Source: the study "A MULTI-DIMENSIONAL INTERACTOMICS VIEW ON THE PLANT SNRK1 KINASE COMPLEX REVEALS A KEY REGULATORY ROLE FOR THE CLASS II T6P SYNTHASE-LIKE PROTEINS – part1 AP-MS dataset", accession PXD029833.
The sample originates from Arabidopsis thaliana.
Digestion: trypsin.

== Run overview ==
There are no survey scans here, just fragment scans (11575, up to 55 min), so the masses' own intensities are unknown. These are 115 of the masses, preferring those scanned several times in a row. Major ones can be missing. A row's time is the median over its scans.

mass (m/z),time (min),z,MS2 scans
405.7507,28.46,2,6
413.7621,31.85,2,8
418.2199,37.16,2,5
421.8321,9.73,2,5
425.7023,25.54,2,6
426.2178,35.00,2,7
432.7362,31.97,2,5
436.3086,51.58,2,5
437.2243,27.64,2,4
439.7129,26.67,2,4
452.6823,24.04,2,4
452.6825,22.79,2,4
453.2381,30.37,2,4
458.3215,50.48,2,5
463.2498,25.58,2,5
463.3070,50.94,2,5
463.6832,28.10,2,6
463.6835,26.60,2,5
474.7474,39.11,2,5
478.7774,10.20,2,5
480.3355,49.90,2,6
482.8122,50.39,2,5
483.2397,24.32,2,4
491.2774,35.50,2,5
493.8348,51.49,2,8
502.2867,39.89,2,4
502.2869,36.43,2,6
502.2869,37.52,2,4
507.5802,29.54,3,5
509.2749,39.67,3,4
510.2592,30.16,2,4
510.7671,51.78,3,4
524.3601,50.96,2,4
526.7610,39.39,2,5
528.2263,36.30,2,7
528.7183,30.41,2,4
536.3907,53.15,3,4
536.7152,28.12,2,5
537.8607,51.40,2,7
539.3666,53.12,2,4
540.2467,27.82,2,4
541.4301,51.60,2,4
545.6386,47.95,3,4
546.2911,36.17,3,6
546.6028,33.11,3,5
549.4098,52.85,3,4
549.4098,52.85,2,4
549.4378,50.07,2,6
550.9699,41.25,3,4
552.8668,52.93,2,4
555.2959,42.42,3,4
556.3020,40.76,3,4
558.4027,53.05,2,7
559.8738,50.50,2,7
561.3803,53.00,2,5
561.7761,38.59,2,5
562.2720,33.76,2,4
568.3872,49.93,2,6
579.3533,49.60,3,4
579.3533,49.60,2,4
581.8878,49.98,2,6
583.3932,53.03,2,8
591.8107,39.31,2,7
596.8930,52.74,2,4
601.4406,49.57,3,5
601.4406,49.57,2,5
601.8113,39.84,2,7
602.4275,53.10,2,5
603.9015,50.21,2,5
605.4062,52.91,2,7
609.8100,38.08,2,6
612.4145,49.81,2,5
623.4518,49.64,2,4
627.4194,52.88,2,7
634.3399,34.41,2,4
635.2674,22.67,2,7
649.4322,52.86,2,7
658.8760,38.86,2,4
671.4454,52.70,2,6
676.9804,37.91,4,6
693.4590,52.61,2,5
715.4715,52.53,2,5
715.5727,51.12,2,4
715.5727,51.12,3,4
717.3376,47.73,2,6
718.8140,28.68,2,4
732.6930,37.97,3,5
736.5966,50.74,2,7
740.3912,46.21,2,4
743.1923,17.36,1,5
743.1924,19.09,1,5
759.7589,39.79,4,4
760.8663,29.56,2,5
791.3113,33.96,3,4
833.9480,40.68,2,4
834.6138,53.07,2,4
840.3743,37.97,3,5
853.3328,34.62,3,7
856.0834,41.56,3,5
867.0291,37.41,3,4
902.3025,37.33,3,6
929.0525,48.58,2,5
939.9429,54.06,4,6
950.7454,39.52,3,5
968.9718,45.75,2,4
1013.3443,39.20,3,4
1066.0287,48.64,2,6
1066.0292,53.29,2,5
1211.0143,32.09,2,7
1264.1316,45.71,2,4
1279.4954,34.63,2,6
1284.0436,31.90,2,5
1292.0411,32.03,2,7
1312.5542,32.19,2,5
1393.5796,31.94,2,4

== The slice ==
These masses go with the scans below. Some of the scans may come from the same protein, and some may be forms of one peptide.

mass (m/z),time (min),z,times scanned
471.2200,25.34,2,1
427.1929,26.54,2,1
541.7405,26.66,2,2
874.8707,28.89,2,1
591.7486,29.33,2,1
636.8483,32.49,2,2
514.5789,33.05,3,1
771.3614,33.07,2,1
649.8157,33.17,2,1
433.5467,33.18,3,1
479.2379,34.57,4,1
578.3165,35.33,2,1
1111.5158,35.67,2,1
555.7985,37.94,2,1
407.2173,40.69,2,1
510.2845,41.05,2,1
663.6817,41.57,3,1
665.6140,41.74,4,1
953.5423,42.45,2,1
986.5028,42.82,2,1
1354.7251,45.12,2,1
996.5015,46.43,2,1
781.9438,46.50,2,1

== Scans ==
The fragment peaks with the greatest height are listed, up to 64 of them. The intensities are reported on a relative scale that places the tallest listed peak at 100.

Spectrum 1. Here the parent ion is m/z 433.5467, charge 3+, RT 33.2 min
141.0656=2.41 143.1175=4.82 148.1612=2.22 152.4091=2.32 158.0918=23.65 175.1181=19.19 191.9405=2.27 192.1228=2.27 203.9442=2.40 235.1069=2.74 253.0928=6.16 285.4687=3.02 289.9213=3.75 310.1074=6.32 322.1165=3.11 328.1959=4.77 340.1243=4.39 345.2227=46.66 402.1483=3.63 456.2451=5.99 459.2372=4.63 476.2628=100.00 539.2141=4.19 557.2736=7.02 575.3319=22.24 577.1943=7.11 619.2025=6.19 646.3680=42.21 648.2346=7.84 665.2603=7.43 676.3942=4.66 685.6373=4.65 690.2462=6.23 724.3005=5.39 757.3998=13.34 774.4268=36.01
Potential peptides:
1. NASDHQAVMGLR - 99%
Explained peaks: a2 (158.09) | y1 (175.12) | internal DH (253.09) | y3-NH3 (328.20) | internal SDH (340.12) | y3 (345.22) | y8++ (456.25) | y4-NH3 (459.24) | y4 (476.26) | y10++ (557.27) | y5 (575.33) | y6 (646.37) | b7 (724.30) | y7-NH3 (757.40) | y7 (774.43)

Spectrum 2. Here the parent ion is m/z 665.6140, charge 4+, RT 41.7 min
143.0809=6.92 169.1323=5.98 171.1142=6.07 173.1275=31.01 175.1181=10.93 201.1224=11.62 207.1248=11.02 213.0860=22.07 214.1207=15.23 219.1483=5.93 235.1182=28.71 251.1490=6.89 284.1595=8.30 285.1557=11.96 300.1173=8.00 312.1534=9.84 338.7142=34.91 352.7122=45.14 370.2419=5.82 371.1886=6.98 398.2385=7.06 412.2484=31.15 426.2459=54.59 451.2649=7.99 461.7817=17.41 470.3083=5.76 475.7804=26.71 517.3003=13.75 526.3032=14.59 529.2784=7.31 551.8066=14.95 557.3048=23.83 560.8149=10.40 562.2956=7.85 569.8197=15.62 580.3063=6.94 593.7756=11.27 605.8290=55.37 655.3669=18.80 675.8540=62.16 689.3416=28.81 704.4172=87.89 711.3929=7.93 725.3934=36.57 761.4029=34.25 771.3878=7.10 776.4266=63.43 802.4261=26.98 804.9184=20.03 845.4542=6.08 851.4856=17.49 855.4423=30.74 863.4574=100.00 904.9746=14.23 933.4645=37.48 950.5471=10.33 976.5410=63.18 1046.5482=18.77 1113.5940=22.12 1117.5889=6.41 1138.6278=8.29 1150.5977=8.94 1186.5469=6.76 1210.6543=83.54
Potential peptides:
1. SLVR(me)PHFVTSPDVPHLSPVEIYR - 85%
Explained peaks: a2 (173.13) | y1 (175.12) | b2 (201.12) | internal PH-CO (207.12) | internal PD (213.09) | internal PH (235.12) | internal HL (251.15) | internal SPV (284.16) | internal SPD (300.12) | internal PDV (312.15) | b6++ (352.71) | b7++ (426.25) | y3 (451.26) | b4 (470.31) | b8++ (475.78) | b9-H2O++ (517.30) | b9++ (526.30) | y9++ (557.30) | b10-H2O++ (560.81) | y4-H2O (562.30) | b10++ (569.82) | y4 (580.31) | y10++ (605.83) | y11++ (655.37) | b12++ (675.85) | b6 (704.42) | b13++ (725.39) | y13++ (761.40) | y6 (776.43) | y14++ (804.92) | y7-H2O (845.45) | b7 (851.49) | y15++ (855.44) | y7 (863.46) | y16++ (904.97) | b8 (950.55) | y8 (976.54) | y9 (1113.59) | b10 (1138.63) | y10 (1210.65)

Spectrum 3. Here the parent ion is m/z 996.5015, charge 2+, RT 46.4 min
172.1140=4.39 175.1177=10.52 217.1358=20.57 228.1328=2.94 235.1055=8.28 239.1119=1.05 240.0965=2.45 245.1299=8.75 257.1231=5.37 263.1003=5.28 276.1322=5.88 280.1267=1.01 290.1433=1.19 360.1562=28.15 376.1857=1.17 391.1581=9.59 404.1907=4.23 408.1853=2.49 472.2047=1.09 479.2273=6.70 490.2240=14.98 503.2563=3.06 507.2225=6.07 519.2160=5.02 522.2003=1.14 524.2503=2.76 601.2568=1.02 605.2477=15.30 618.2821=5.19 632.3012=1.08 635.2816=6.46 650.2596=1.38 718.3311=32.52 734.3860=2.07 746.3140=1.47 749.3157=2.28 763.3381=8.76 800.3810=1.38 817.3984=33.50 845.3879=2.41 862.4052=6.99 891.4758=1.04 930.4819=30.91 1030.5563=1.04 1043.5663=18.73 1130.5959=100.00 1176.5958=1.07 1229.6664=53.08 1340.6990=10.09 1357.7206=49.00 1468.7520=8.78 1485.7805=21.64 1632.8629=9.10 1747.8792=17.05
Potential peptides:
1. MIDFQQVSLLVLDEADR - 90%
Explained peaks: y1 (175.12) | a2 (217.14) | internal QV (228.13) | internal DF-CO (235.11) | b2 (245.13) | internal QQ (257.12) | internal DF (263.10) | internal FQ (276.13) | y2 (290.14) | b3 (360.16) | internal IDF (376.19) | internal DFQ (391.16) | internal FQQ (404.19) | a4 (479.23) | y4 (490.22) | internal FQQV (503.26) | b4 (507.22) | internal DFQQ (519.22) | y5 (605.25) | b5 (635.28) | y6 (718.33) | y13-H2O++ (734.39) | b6-NH3 (746.31) | b6 (763.34) | y7 (817.40) | b7-NH3 (845.39) | b7 (862.41) | y8 (930.48) | y9 (1043.57) | y10 (1130.60) | y11 (1229.67) | y12-NH3 (1340.70) | y12 (1357.72) | y13-NH3 (1468.75) | y13 (1485.78) | y15 (1747.88)

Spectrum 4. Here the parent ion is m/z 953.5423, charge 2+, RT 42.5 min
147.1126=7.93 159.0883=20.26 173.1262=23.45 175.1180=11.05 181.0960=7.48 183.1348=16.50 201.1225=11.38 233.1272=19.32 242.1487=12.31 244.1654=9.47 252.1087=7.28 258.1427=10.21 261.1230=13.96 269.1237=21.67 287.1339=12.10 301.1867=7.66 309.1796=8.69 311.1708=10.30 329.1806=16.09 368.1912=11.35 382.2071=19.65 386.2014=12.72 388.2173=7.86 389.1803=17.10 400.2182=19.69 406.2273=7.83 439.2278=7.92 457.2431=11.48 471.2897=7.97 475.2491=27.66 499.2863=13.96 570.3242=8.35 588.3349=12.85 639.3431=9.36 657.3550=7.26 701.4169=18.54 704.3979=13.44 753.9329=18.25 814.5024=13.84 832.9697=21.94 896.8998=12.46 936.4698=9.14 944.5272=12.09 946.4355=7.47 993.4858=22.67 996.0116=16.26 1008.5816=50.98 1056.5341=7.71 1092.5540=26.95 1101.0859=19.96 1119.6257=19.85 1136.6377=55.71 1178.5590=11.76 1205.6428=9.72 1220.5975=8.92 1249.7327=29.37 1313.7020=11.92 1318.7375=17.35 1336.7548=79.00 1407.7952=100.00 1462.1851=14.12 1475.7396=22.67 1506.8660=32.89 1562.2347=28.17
Potential peptides:
1. GAISAVASIQGHLLISSGPK - 99%
Explained peaks: y1 (147.11) | internal IS-CO (173.13) | internal IS (201.12) | b3 (242.15) | y2 (244.17) | internal SAV (258.14) | y3 (301.19) | b4-H2O (311.17) | b4 (329.18) | b5-H2O (382.21) | internal SIQG (386.20) | y4 (388.22) | b5 (400.22) | y5-H2O (457.24) | a6 (471.29) | y5 (475.25) | b6 (499.29) | b7 (570.32) | y6 (588.33) | b8-H2O (639.34) | b8 (657.36) | y7 (701.42) | y14++ (704.40) | y15++ (753.93) | y8 (814.50) | y17++ (832.97) | parent-H2O++ (944.53) | y10 (1008.58) | y11-NH3 (1119.63) | y11 (1136.64) | y12 (1249.73) | b14 (1318.74) | y13 (1336.75) | y14 (1407.80) | y15 (1506.87)

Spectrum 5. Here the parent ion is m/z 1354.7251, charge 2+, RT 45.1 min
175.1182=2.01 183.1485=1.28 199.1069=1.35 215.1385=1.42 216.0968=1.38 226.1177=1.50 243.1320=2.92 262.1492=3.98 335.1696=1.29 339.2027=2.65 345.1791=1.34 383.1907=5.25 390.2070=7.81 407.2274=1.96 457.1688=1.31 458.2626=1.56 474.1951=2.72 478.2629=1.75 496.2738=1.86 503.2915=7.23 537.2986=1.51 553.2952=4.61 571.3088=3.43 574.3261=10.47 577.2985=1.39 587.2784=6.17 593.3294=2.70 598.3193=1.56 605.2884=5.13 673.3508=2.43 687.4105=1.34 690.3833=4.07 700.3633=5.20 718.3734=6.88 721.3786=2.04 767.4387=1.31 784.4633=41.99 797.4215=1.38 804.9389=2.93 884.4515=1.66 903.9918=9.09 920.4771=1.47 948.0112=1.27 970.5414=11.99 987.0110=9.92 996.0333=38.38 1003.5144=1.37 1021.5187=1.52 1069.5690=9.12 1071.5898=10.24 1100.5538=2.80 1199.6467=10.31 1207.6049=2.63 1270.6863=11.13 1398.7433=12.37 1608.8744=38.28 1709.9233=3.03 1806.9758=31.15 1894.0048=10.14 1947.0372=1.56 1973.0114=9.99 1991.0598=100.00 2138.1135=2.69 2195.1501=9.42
Potential peptides:
1. ELLSAGFPSPTPIQAQTWPIALQSR - 99%
Explained peaks: y1 (175.12) | internal PT (199.11) | a2 (215.14) | internal QS (216.10) | b2 (243.13) | y2 (262.15) | internal PIQ (339.20) | internal PSPT (383.19) | y3 (390.21) | b5-H2O (496.27) | y4 (503.29) | internal PTPIQ (537.30) | b6-H2O (553.30) | b6 (571.31) | y5 (574.33) | internal PSPTPI (593.33) | y6 (687.41) | a7 (690.38) | b7-H2O (700.36) | b7 (718.37) | y7-NH3 (767.44) | y7 (784.46) | b8-H2O (797.42) | y14++ (804.94) | b9-H2O (884.45) | y16++ (903.99) | y8 (970.54) | y18++ (996.03) | y19++ (1069.57) | y9 (1071.59) | b11 (1100.55) | y10 (1199.65) | y11 (1270.69) | y12 (1398.74) | y14 (1608.87) | y15 (1709.92) | y16 (1806.98) | y17 (1894.00) | y18 (1991.06) | y19 (2138.11) | y20 (2195.15)

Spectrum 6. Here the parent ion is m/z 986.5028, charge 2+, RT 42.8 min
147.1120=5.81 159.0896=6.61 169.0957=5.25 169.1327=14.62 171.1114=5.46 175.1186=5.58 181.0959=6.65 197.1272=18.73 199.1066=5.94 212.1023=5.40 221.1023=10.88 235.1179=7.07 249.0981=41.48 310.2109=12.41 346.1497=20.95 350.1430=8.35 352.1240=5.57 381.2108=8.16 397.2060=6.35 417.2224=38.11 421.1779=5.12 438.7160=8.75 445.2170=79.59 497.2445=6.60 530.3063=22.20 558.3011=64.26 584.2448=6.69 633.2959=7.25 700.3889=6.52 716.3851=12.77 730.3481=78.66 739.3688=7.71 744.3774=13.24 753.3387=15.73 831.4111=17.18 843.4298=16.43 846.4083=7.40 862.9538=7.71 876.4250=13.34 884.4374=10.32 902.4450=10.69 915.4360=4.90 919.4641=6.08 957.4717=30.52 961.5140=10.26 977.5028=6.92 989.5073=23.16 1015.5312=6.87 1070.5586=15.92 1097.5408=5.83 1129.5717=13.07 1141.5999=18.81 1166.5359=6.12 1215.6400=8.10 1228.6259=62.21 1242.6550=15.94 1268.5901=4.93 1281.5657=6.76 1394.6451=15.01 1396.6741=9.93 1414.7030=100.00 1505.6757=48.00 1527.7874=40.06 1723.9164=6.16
Potential peptides:
1. (pyro)-QHPVIWSAINLPHDAYK - 99%
Explained peaks: y1 (147.11) | W immonium (159.09) | internal PV-CO (169.13) | internal PV (197.13) | a2 (221.10) | internal HP (235.12) | b2 (249.10) | internal PVI (310.21) | b3 (346.15) | internal PHD (350.14) | y3 (381.21) | a4 (417.22) | internal PHDA (421.18) | b4 (445.22) | a5 (530.31) | b5 (558.30) | internal PHDAY (584.24) | y5 (633.30) | a6 (716.39) | y6 (730.35) | b6 (744.38) | b7 (831.41) | y7 (843.43) | b8-H2O (884.44) | b8 (902.45) | y8 (957.47) | parent-H2O++ (977.50) | b9 (1015.53) | y9 (1070.56) | b10 (1129.57) | y10 (1141.60) | y11 (1228.63) | b11 (1242.66) | y12 (1414.70) | y13 (1527.79) | y15 (1723.92)

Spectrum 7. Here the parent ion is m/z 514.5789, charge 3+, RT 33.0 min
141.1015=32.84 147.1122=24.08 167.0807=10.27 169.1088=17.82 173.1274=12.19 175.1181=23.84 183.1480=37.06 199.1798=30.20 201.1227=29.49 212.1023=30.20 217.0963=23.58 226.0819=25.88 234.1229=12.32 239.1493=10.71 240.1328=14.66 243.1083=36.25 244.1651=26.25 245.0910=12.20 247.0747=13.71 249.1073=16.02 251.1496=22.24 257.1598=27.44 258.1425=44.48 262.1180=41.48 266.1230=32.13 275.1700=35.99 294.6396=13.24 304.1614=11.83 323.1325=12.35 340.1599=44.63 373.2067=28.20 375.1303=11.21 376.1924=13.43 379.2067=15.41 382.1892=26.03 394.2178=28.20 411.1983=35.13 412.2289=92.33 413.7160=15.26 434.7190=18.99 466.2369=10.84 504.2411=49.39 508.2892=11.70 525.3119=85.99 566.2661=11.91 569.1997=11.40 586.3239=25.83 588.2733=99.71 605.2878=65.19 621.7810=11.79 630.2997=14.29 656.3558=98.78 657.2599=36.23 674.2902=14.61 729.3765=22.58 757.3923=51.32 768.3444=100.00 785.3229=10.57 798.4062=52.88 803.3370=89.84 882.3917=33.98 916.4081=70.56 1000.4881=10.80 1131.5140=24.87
Potential peptides:
1. APNQMDQTMLHQK - 99%
Explained peaks: a2 (141.10) | y1 (147.11) | y2-H2O (257.16) | y2-NH3 (258.14) | y2 (275.17) | internal PNQ (340.16) | internal QMD (375.13) | y6++ (379.21) | internal MLH (382.19) | y3-H2O (394.22) | b4 (411.20) | y3 (412.23) | y7-NH3++ (434.72) | y4-NH3 (508.29) | y4 (525.31) | y9++ (566.27) | y10-NH3++ (621.78) | y10++ (630.30) | y5 (656.36) | b6 (657.26) | y6 (757.39) | b7 (785.32) | y8 (1000.49) | y9 (1131.51)

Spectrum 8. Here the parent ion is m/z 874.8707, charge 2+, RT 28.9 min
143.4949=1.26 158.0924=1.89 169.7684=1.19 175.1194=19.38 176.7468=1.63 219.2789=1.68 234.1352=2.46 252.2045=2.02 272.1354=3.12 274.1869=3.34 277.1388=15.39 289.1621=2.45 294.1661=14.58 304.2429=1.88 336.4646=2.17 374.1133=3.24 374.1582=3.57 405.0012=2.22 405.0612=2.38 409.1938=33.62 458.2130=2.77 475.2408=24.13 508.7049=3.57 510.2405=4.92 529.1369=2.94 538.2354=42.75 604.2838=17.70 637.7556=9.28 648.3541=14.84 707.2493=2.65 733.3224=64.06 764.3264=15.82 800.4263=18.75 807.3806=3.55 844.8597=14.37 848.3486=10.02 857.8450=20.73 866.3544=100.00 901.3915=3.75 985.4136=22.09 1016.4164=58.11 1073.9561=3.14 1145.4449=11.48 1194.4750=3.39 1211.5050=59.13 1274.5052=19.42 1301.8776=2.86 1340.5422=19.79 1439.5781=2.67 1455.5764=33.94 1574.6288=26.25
Potential peptides:
1. HRDEPEHDEEWNR - 99%
Explained peaks: y1-NH3 (158.09) | y1 (175.12) | y2-NH3 (272.14) | b2-NH3 (277.14) | y2 (289.16) | b2 (294.17) | b6-NH3++ (374.16) | b3 (409.19) | y3-NH3 (458.21) | y3 (475.24) | b8++ (508.70) | a4 (510.24) | b4 (538.24) | y4 (604.28) | b10++ (637.76) | y5 (733.32) | b6 (764.33) | y6 (848.35) | parent-NH3++ (866.35) | b7 (901.39) | y7 (985.41) | b8 (1016.42) | b9 (1145.44) | y9-NH3 (1194.48) | y9 (1211.51) | b10 (1274.51) | y10 (1340.54) | y11 (1455.58) | b12 (1574.63)

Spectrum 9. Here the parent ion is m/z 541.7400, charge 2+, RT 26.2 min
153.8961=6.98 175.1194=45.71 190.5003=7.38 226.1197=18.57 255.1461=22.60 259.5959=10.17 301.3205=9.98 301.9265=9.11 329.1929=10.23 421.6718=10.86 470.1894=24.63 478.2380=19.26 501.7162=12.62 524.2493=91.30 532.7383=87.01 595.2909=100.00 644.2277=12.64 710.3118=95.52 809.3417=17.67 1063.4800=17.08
Potential peptides:
1. EDKDAGYER - 90%
Explained peaks: y1 (175.12) | b4-H2O (470.19) | y4 (524.25) | parent-H2O++ (532.74) | y5 (595.29) | y6 (710.31)

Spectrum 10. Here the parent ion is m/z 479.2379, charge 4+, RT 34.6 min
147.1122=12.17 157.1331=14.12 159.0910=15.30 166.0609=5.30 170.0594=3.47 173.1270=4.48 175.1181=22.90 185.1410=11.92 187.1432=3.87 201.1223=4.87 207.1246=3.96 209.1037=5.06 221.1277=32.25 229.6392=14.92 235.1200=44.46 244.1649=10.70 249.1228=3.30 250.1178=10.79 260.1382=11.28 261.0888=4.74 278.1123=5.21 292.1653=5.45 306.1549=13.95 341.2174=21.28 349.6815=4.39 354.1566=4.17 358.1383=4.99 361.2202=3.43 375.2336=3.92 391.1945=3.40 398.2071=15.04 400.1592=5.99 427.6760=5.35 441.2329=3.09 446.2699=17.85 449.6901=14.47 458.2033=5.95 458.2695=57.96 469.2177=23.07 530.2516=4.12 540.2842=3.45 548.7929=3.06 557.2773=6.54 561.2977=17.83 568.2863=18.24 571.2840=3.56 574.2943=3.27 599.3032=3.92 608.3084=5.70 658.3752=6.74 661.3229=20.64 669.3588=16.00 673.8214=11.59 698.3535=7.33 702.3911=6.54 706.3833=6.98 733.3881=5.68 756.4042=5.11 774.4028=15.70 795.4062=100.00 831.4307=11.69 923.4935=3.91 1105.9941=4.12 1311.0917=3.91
Potential peptides:
1. PHAYVMEYKPHDASLR - 99%
Explained peaks: internal SL-CO (173.13) | y1 (175.12) | internal SL (201.12) | a2 (207.12) | internal HA (209.10) | b2 (235.12) | internal ME (261.09) | internal YK (292.17) | b3 (306.15) | y6++ (349.68) | y3 (375.23) | y7++ (398.21) | y4 (446.27) | b4 (469.22) | y5 (561.30) | b5 (568.29) | y10-H2O++ (599.30) | y10++ (608.31) | y11++ (673.82) | y6 (698.35) | y7 (795.41) | y8 (923.49)

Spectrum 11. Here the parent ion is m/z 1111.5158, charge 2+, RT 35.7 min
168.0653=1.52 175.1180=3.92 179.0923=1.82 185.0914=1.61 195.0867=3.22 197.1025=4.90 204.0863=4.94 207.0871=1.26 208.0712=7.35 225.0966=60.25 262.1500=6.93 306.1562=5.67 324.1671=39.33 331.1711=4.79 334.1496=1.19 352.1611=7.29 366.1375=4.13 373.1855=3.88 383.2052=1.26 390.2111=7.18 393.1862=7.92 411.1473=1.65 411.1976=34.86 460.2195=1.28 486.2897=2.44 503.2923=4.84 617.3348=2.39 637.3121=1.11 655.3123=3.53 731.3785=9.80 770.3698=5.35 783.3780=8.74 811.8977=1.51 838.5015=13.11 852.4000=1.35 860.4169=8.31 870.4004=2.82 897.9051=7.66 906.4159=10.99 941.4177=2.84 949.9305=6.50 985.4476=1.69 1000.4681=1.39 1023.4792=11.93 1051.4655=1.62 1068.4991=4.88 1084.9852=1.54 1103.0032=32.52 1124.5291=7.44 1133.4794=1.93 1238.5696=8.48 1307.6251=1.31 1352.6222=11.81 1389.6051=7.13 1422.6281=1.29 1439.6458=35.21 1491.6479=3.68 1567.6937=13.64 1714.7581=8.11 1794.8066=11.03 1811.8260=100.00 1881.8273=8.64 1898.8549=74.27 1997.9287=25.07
Potential peptides:
1. SHVSPFQSNNTYENNLQSR - 99%
Explained peaks: y1 (175.12) | internal SP (185.09) | a2 (197.10) | b2-H2O (207.09) | b2 (225.10) | y2 (262.15) | b3-H2O (306.16) | b3 (324.17) | y3-NH3 (373.19) | a4 (383.21) | y3 (390.21) | b4-H2O (393.19) | b4 (411.20) | internal SPFQ (460.22) | y4 (503.29) | y5 (617.33) | b6-H2O (637.31) | b6 (655.31) | y6 (731.38) | b7 (783.38) | b8-H2O (852.40) | y7 (860.42) | b8 (870.40) | y15-NH3++ (897.91) | y15++ (906.42) | y16-NH3++ (941.42) | y16++ (949.93) | y8 (1023.48) | parent-NH3++ (1103.00) | y9 (1124.53) | y10 (1238.57) | y11 (1352.62) | y12-NH3 (1422.63) | y12 (1439.65) | b13 (1491.65) | y13 (1567.69) | y14 (1714.76) | y15-NH3 (1794.81) | y15 (1811.83) | y16-NH3 (1881.83) | y16 (1898.85) | y17 (1997.93)

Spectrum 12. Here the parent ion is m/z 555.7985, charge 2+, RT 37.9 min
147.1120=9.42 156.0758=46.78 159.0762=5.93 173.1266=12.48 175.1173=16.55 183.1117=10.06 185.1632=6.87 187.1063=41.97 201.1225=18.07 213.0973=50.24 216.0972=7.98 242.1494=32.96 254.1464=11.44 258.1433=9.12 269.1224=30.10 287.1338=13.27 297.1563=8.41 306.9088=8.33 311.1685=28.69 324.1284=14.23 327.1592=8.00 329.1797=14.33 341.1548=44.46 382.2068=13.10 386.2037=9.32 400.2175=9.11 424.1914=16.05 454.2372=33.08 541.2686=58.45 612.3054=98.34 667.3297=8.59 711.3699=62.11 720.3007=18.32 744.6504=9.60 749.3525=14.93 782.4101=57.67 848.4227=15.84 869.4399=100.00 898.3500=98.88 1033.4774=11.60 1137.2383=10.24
Against scan 4, the neutral mass is about 795.49 Da lighter. The peaks in common include that scan's b3, b4 and b5. Moved by the same mass: that scan's y10 to 213.10 (y2 here), y11 to 341.15 (y3 here), y12 to 454.24 (y4 here), y13 to 541.27 (y5 here), y14 to 612.31 (y6 here).
Potential peptides:
1. GAISAVASIQGH - 99%
Explained peaks: y1 (156.08) | internal SA (159.08) | internal IS-CO (173.13) | internal IS-H2O (183.11) | internal IS (201.12) | y2 (213.10) | b3 (242.15) | internal SAV (258.14) | b4-H2O (311.17) | y3-NH3 (324.13) | b4 (329.18) | y3 (341.15) | b5-H2O (382.21) | internal SIQG (386.20) | b5 (400.22) | y4 (454.24) | y5 (541.27) | y6 (612.31) | y7 (711.37) | y8 (782.41) | y9 (869.44)

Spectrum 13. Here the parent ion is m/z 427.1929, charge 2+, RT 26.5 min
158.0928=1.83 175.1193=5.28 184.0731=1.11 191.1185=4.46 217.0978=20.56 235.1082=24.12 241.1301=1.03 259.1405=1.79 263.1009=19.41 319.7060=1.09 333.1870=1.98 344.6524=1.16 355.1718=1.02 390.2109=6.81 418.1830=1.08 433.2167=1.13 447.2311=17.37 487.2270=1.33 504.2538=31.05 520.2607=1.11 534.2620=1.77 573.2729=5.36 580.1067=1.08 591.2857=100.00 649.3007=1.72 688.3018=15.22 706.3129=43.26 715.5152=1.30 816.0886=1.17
Potential peptides:
1. FDSGGGGTR - 99%
Explained peaks: y1-NH3 (158.09) | y1 (175.12) | a2 (235.11) | y2-NH3 (259.14) | b2 (263.10) | y3 (333.19) | y8-H2O++ (344.65) | y4 (390.21) | y5 (447.23) | y6-NH3 (487.23) | y6 (504.25) | y7-H2O (573.27) | y7 (591.29) | y8-H2O (688.30) | y8 (706.31)

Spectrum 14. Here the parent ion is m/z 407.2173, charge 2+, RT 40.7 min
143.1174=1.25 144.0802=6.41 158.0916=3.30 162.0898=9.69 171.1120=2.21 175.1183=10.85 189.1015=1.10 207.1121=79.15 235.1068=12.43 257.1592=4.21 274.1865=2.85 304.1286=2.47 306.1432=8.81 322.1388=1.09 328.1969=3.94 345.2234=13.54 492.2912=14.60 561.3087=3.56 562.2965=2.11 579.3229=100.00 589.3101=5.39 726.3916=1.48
Potential peptides:
1. SFSFAVR - 99%
Explained peaks: internal AV-CO (143.12) | y1-NH3 (158.09) | internal AV (171.11) | y1 (175.12) | a2 (207.11) | b2 (235.11) | y2-NH3 (257.16) | y2 (274.19) | b3-H2O (304.13) | internal SFA (306.14) | b3 (322.14) | y3-NH3 (328.20) | y3 (345.22) | y4 (492.29) | y5-H2O (561.31) | y5-NH3 (562.30) | y5 (579.32) | y6 (726.39)

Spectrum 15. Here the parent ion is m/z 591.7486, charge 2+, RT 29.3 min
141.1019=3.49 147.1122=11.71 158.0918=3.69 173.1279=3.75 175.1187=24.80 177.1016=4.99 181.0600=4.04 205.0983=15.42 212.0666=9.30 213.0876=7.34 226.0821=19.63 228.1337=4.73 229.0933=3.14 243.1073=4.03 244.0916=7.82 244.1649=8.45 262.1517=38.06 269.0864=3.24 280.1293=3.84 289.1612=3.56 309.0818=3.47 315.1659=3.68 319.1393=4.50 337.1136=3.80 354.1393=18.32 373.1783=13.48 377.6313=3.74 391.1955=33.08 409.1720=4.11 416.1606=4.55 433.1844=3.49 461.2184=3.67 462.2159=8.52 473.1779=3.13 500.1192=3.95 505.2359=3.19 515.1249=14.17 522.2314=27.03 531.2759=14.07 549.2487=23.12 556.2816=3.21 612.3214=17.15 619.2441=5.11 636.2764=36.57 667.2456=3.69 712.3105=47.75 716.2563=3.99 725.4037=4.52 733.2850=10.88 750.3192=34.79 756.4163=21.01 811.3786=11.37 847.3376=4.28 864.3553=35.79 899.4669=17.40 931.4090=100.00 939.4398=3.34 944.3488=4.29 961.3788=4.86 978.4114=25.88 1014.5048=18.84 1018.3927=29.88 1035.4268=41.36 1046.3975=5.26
Potential peptides:
1. FGNNNNMESR - 99%
Explained peaks: y1-NH3 (158.09) | y1 (175.12) | a2 (177.10) | b2 (205.10) | internal NN (229.09) | y2 (262.15) | b3 (319.14) | y3-H2O (373.18) | y3 (391.20) | b4-NH3 (416.16) | b4 (433.18) | y4 (522.23) | y5-NH3 (619.24) | y5 (636.28) | y6-NH3 (733.29) | y6 (750.32) | y7-NH3 (847.34) | y7 (864.36) | y8-NH3 (961.38) | y8 (978.41) | y9-NH3 (1018.39) | y9 (1035.43)

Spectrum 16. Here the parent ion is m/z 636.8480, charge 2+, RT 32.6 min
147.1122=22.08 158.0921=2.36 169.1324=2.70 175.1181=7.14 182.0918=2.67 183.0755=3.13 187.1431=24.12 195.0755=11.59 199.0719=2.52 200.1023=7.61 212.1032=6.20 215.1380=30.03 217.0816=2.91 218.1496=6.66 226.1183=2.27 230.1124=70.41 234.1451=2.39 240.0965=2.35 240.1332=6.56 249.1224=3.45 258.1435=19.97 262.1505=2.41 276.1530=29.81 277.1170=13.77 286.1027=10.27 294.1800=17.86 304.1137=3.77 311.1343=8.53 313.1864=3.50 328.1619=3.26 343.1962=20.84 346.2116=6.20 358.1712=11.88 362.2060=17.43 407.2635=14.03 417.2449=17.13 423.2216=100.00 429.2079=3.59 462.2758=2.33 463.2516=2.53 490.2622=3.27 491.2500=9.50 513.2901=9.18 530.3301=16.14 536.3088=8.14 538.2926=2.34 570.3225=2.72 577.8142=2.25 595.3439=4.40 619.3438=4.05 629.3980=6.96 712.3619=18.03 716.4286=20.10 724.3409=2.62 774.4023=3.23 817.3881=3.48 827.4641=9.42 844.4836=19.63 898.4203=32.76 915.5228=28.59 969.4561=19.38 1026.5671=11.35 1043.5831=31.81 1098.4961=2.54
Potential peptides:
1. TQQAQSVIAQAK - 99%
Explained peaks: y1 (147.11) | b2-H2O (212.10) | y2 (218.15) | b2 (230.11) | internal IAQ (313.19) | internal QQA (328.16) | y3 (346.21) | b3 (358.17) | y4 (417.24) | b4 (429.21) | y10-H2O++ (513.29) | y5 (530.33) | y11-NH3++ (577.81) | y6 (629.40) | y7 (716.43) | y8-NH3 (827.46) | y8 (844.48) | y9 (915.52) | y10 (1043.58)

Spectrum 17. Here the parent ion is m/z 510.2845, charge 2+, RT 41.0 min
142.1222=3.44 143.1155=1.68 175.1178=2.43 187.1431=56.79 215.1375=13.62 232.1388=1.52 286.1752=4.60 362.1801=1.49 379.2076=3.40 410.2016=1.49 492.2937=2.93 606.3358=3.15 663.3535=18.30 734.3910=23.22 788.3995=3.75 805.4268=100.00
Potential peptides:
1. TIAAGNLFGR - 99%
Explained peaks: y1 (175.12) | a2 (187.14) | b2 (215.14) | y2 (232.14) | b3 (286.18) | y3-NH3 (362.18) | y3 (379.21) | y4 (492.29) | y5 (606.34) | y6 (663.35) | y7 (734.39) | y8-NH3 (788.40) | y8 (805.43)

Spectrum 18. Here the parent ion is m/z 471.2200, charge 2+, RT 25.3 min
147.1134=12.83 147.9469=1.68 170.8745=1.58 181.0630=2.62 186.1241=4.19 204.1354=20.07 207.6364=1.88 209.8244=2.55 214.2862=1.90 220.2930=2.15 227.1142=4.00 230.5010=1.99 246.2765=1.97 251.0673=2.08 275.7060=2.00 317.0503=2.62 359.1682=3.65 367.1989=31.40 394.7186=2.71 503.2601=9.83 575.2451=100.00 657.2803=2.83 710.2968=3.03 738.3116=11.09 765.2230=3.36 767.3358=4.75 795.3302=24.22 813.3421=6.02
Potential peptides:
1. SRDTDYGK - 95%
Explained peaks: y1 (147.11) | y2-H2O (186.12) | y2 (204.14) | b2-NH3 (227.11) | b3 (359.17) | y3 (367.20) | b5 (575.25) | b6 (738.31) | a7 (767.34) | b7 (795.33)

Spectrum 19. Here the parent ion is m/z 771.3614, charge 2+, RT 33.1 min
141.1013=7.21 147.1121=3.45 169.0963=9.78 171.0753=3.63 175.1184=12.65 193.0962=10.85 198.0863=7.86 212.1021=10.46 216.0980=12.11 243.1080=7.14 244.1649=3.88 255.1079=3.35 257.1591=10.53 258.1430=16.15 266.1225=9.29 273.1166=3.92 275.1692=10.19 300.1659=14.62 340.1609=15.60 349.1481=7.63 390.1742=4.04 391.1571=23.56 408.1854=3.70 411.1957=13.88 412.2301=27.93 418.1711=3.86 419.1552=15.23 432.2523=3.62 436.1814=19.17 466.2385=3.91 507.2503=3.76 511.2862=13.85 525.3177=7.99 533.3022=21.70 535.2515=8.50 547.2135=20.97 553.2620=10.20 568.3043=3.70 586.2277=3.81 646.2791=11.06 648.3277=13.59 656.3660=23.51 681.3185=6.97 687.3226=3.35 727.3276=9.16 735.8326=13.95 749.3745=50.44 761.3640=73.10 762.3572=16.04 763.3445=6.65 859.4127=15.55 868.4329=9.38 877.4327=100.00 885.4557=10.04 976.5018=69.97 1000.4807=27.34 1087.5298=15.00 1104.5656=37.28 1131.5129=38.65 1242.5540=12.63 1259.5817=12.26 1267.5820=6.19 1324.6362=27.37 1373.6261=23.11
The same neutral mass as scan 7, in a different charge state and at about the same time. Shared peaks include scan 7's b4, y1, y2, y3, y4, y8 and y9.
Potential peptides:
1. APNQMDQTMLHQK - 99%
Explained peaks: a2 (141.10) | y1 (147.11) | b2 (169.10) | y2-H2O (257.16) | y2-NH3 (258.14) | y2 (275.17) | internal PNQ (340.16) | b4 (411.20) | y3 (412.23) | y4 (525.32) | internal PNQMD (586.23) | y11++ (687.32) | y12-NH3++ (727.33) | y12++ (735.83) | parent-H2O++ (762.36) | y7-NH3 (868.43) | y7 (885.46) | y8 (1000.48) | y9 (1131.51) | y10-NH3 (1242.55) | y10 (1259.58) | y11 (1373.63)

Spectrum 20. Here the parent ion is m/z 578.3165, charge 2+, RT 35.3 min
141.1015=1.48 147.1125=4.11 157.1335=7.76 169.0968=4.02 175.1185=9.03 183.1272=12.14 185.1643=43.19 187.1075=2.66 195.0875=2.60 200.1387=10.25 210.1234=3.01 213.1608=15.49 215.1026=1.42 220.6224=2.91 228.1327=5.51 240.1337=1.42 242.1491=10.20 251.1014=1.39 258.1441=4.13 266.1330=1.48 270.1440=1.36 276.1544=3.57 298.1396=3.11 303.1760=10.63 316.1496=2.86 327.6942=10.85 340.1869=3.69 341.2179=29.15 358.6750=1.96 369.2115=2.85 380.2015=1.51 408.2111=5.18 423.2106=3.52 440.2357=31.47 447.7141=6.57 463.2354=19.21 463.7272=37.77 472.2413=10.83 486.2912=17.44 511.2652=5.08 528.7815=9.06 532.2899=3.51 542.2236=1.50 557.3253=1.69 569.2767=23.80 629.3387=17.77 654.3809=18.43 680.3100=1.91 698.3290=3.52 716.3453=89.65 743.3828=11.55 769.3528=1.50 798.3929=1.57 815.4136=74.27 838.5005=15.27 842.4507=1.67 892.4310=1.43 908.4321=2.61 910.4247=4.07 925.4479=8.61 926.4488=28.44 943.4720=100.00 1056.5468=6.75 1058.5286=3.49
Potential peptides:
1. VIQVFEHGAR - 99%
Explained peaks: y1 (175.12) | a2 (185.16) | internal HG (195.09) | internal QV-CO (200.14) | b2 (213.16) | internal QV (228.13) | internal IQ (242.15) | y3 (303.18) | b3 (341.22) | y6++ (358.68) | y7++ (408.21) | y4-NH3 (423.21) | y4 (440.24) | y8-H2O++ (463.24) | y8-NH3++ (463.73) | y8++ (472.24) | y9++ (528.78) | y5 (569.28) | y6-H2O (698.33) | y6 (716.35) | y7-NH3 (798.39) | y7 (815.41) | y8-NH3 (926.45) | y8 (943.47) | y9 (1056.55)

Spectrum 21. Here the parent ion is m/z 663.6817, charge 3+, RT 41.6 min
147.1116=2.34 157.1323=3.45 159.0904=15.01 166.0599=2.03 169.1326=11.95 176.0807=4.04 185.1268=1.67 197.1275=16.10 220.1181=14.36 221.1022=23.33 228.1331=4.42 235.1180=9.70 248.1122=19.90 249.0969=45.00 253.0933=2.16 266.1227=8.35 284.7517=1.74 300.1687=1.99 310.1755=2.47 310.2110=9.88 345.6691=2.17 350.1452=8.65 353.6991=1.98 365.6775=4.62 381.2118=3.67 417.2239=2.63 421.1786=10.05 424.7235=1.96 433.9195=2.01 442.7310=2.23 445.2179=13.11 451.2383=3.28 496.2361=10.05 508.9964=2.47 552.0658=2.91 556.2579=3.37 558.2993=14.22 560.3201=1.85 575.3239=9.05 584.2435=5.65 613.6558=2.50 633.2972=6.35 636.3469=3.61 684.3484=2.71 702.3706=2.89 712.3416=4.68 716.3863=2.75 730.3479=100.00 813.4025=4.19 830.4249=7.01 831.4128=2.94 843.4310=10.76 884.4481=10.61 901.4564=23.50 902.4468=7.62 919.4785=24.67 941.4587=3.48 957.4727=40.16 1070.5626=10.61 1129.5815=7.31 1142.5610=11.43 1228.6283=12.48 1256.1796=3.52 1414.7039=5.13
Compared with scan 6, the neutral mass is about 17.03 Da heavier. The peaks in common include that scan's y3, y5, y6, y7, y8, y9, y11 and y12. Moved by the same mass: that scan's b2 to 266.12, b5 to 575.32, b8 to 919.48.
Potential peptides:
1. QHPVIWSAINLPHDAYK - 99%
Explained peaks: y1 (147.11) | internal AI-CO (157.13) | W immonium (159.09) | internal PV-CO (169.13) | internal AI (185.13) | internal PV (197.13) | internal IN (228.13) | internal HP (235.12) | b2-H2O (248.11) | b2-NH3 (249.10) | internal HD (253.09) | b2 (266.12) | internal IW (300.17) | y2 (310.18) | internal PVI (310.21) | internal PHD (350.15) | y6++ (365.68) | y3 (381.21) | internal PHDA (421.18) | b7++ (424.72) | b4-NH3 (445.22) | b8-H2O++ (451.24) | y4 (496.24) | b5-NH3 (558.30) | b5 (575.32) | internal PHDAY (584.24) | y5 (633.30) | y6-H2O (712.34) | y6 (730.35) | b7-H2O (830.42) | b7-NH3 (831.41) | y7 (843.43) | b8-H2O (901.46) | b8-NH3 (902.45) | b8 (919.48) | y8 (957.47) | y9 (1070.56) | b10-NH3 (1129.58) | y11 (1228.63) | y12 (1414.70)

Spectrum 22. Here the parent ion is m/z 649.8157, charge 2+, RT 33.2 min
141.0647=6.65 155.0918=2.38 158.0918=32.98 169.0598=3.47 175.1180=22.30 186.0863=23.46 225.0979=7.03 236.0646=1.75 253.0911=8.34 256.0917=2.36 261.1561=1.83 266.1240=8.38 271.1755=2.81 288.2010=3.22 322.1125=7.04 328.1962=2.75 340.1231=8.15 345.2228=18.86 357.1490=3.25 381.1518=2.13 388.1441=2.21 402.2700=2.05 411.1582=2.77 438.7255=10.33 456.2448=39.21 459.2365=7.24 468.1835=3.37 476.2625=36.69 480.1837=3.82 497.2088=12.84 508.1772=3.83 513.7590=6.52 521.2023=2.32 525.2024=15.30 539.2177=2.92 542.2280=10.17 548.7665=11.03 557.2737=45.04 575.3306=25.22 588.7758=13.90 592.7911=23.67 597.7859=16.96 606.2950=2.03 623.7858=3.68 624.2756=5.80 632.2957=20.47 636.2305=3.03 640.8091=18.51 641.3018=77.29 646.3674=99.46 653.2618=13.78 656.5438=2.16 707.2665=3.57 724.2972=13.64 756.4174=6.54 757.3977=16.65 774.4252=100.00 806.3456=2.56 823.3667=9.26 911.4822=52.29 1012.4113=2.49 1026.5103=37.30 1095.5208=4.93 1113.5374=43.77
The same neutral mass as scan 1, at another charge and at about the same time. Shared peaks include scan 1's y1, y3, y4, y5, y6, y7, y8++ and y10++.
Potential peptides:
1. NASDHQAVMGLR - 99%
Explained peaks: a2 (158.09) | b2-NH3 (169.06) | y1 (175.12) | b2 (186.09) | internal DH-CO (225.10) | internal DH (253.09) | b3-NH3 (256.09) | internal HQ (266.12) | y2-NH3 (271.18) | y2 (288.20) | internal SDH-H2O (322.11) | y3-NH3 (328.20) | internal SDH (340.12) | y3 (345.22) | internal DHQ (381.15) | b4 (388.14) | internal ASDH (411.16) | y8++ (456.24) | y4-NH3 (459.24) | internal SDHQ (468.18) | y4 (476.26) | b10-H2O++ (497.21) | b5-NH3 (508.18) | y9++ (513.76) | b5 (525.20) | y10-NH3++ (548.77) | y10++ (557.27) | y5 (575.33) | y11++ (592.79) | b6-NH3 (636.23) | parent-H2O++ (640.81) | parent-NH3++ (641.30) | y6 (646.37) | b6 (653.26) | b7-NH3 (707.27) | b7 (724.30) | y7-NH3 (757.40) | y7 (774.43) | b8-NH3 (806.35) | b8 (823.37) | y8 (911.48) | y9 (1026.51) | y10-H2O (1095.52) | y10 (1113.54)

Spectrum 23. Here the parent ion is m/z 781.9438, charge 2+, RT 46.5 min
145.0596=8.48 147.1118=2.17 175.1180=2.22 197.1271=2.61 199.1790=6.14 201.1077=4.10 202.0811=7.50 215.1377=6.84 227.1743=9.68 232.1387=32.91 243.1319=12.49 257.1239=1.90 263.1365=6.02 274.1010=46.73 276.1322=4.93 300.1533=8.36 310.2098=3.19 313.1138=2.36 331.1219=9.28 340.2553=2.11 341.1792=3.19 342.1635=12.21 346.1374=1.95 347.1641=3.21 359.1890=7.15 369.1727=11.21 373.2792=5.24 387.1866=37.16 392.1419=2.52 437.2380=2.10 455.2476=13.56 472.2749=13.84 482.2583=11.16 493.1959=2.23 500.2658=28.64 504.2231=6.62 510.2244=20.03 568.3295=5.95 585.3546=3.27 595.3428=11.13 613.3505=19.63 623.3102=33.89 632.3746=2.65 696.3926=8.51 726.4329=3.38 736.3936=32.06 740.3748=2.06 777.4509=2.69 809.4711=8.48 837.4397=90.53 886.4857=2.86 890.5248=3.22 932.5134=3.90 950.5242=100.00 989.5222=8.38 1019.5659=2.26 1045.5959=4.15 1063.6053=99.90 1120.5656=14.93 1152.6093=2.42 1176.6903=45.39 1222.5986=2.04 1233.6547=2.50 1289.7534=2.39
Potential peptides:
1. SGELLLLTLIYDGR - 99%
Explained peaks: b2 (145.06) | y1 (175.12) | internal LT-H2O (197.13) | internal LL-CO (199.18) | internal LT (215.14) | internal LL (227.17) | y2 (232.14) | internal EL (243.13) | b3 (274.10) | internal GEL (300.15) | internal LLL (340.26) | y3 (347.16) | a4 (359.19) | b4-H2O (369.17) | b4 (387.19) | a5 (472.27) | b5-H2O (482.26) | y4-NH3 (493.20) | b5 (500.27) | y4 (510.22) | a6 (585.35) | b6-H2O (595.34) | b6 (613.35) | y5 (623.31) | b7 (726.43) | y6 (736.39) | b8-H2O (809.47) | y7 (837.44) | y8-H2O (932.51) | y8 (950.52) | y9-H2O (1045.60) | y9 (1063.61) | y10 (1176.69)

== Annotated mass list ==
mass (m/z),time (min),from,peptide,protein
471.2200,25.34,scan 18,SRDTDYGK,RRM domain-containing protein (A0A5S9YFG5)
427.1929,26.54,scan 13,FDSGGGGTR,RH40
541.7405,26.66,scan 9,EDKDAGYER,RRM domain-containing protein (A0A5S9YFG5)
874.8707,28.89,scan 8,HRDEPEHDEEWNR,RRM domain-containing protein (A0A5S9YFG5)
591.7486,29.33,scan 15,FGNNNNMESR,RH40
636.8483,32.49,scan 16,TQQAQSVIAQAK,RRM domain-containing protein (A0A5S9YFG5)
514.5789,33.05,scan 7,APNQMDQTMLHQK,RH40
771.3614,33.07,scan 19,APNQMDQTMLHQK,RH40
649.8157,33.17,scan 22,NASDHQAVMGLR,NCBP
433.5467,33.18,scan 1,NASDHQAVMGLR,NCBP
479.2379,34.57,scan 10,PHAYVMEYKPHDASLR,NCBP
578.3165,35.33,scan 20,VIQVFEHGAR,CPSF160
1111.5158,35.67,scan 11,SHVSPFQSNNTYENNLQSR,RH40
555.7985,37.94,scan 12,GAISAVASIQGH,CPSF160
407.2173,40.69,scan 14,SFSFAVR,CPSF160
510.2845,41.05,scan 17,TIAAGNLFGR,CPSF160
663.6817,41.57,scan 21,QHPVIWSAINLPHDAYK,CPSF160
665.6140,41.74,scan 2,SLVR(me)PHFVTSPDVPHLSPVEIYR,RH40
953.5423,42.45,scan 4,GAISAVASIQGHLLISSGPK,CPSF160
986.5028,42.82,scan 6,(pyro)-QHPVIWSAINLPHDAYK,CPSF160
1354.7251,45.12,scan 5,ELLSAGFPSPTPIQAQTWPIALQSR,RH40
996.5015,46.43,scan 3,MIDFQQVSLLVLDEADR,RH40
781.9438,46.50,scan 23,SGELLLLTLIYDGR,CPSF160

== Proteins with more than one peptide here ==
- Scans 1, 10 and 22: 2 peptides of Eukaryotic translation initiation factor NCBP (NCBP, Q9FK59). These scans cover residues 173-184 and 194-209 of its 221 residues.
- Scans 2, 3, 5, 7, 11, 13, 15 and 19: 7 peptides of DEAD-box ATP-dependent RNA helicase 40 (RH40, Q9SQV1). These scans cover residues 302-333, 396-418, 449-473, 576-592, 835-843 and 921-930 of its 1088 residues.
- Scans 4, 6, 12, 14, 17, 20, 21 and 23: 7 peptides of Cleavage and polyadenylation specificity factor subunit 1 (CPSF160, Q9FGR0). These scans cover residues 297-313, 386-399, 502-508, 639-648, 651-660 and 1175-1194 of its 1442 residues.
- Scans 8, 9, 16 and 18: 4 peptides of RRM domain-containing protein (C24_LOCUS25672, A0A5S9YFG5). These scans cover residues 324-335, 580-588, 660-672 and 694-701 of its 708 residues.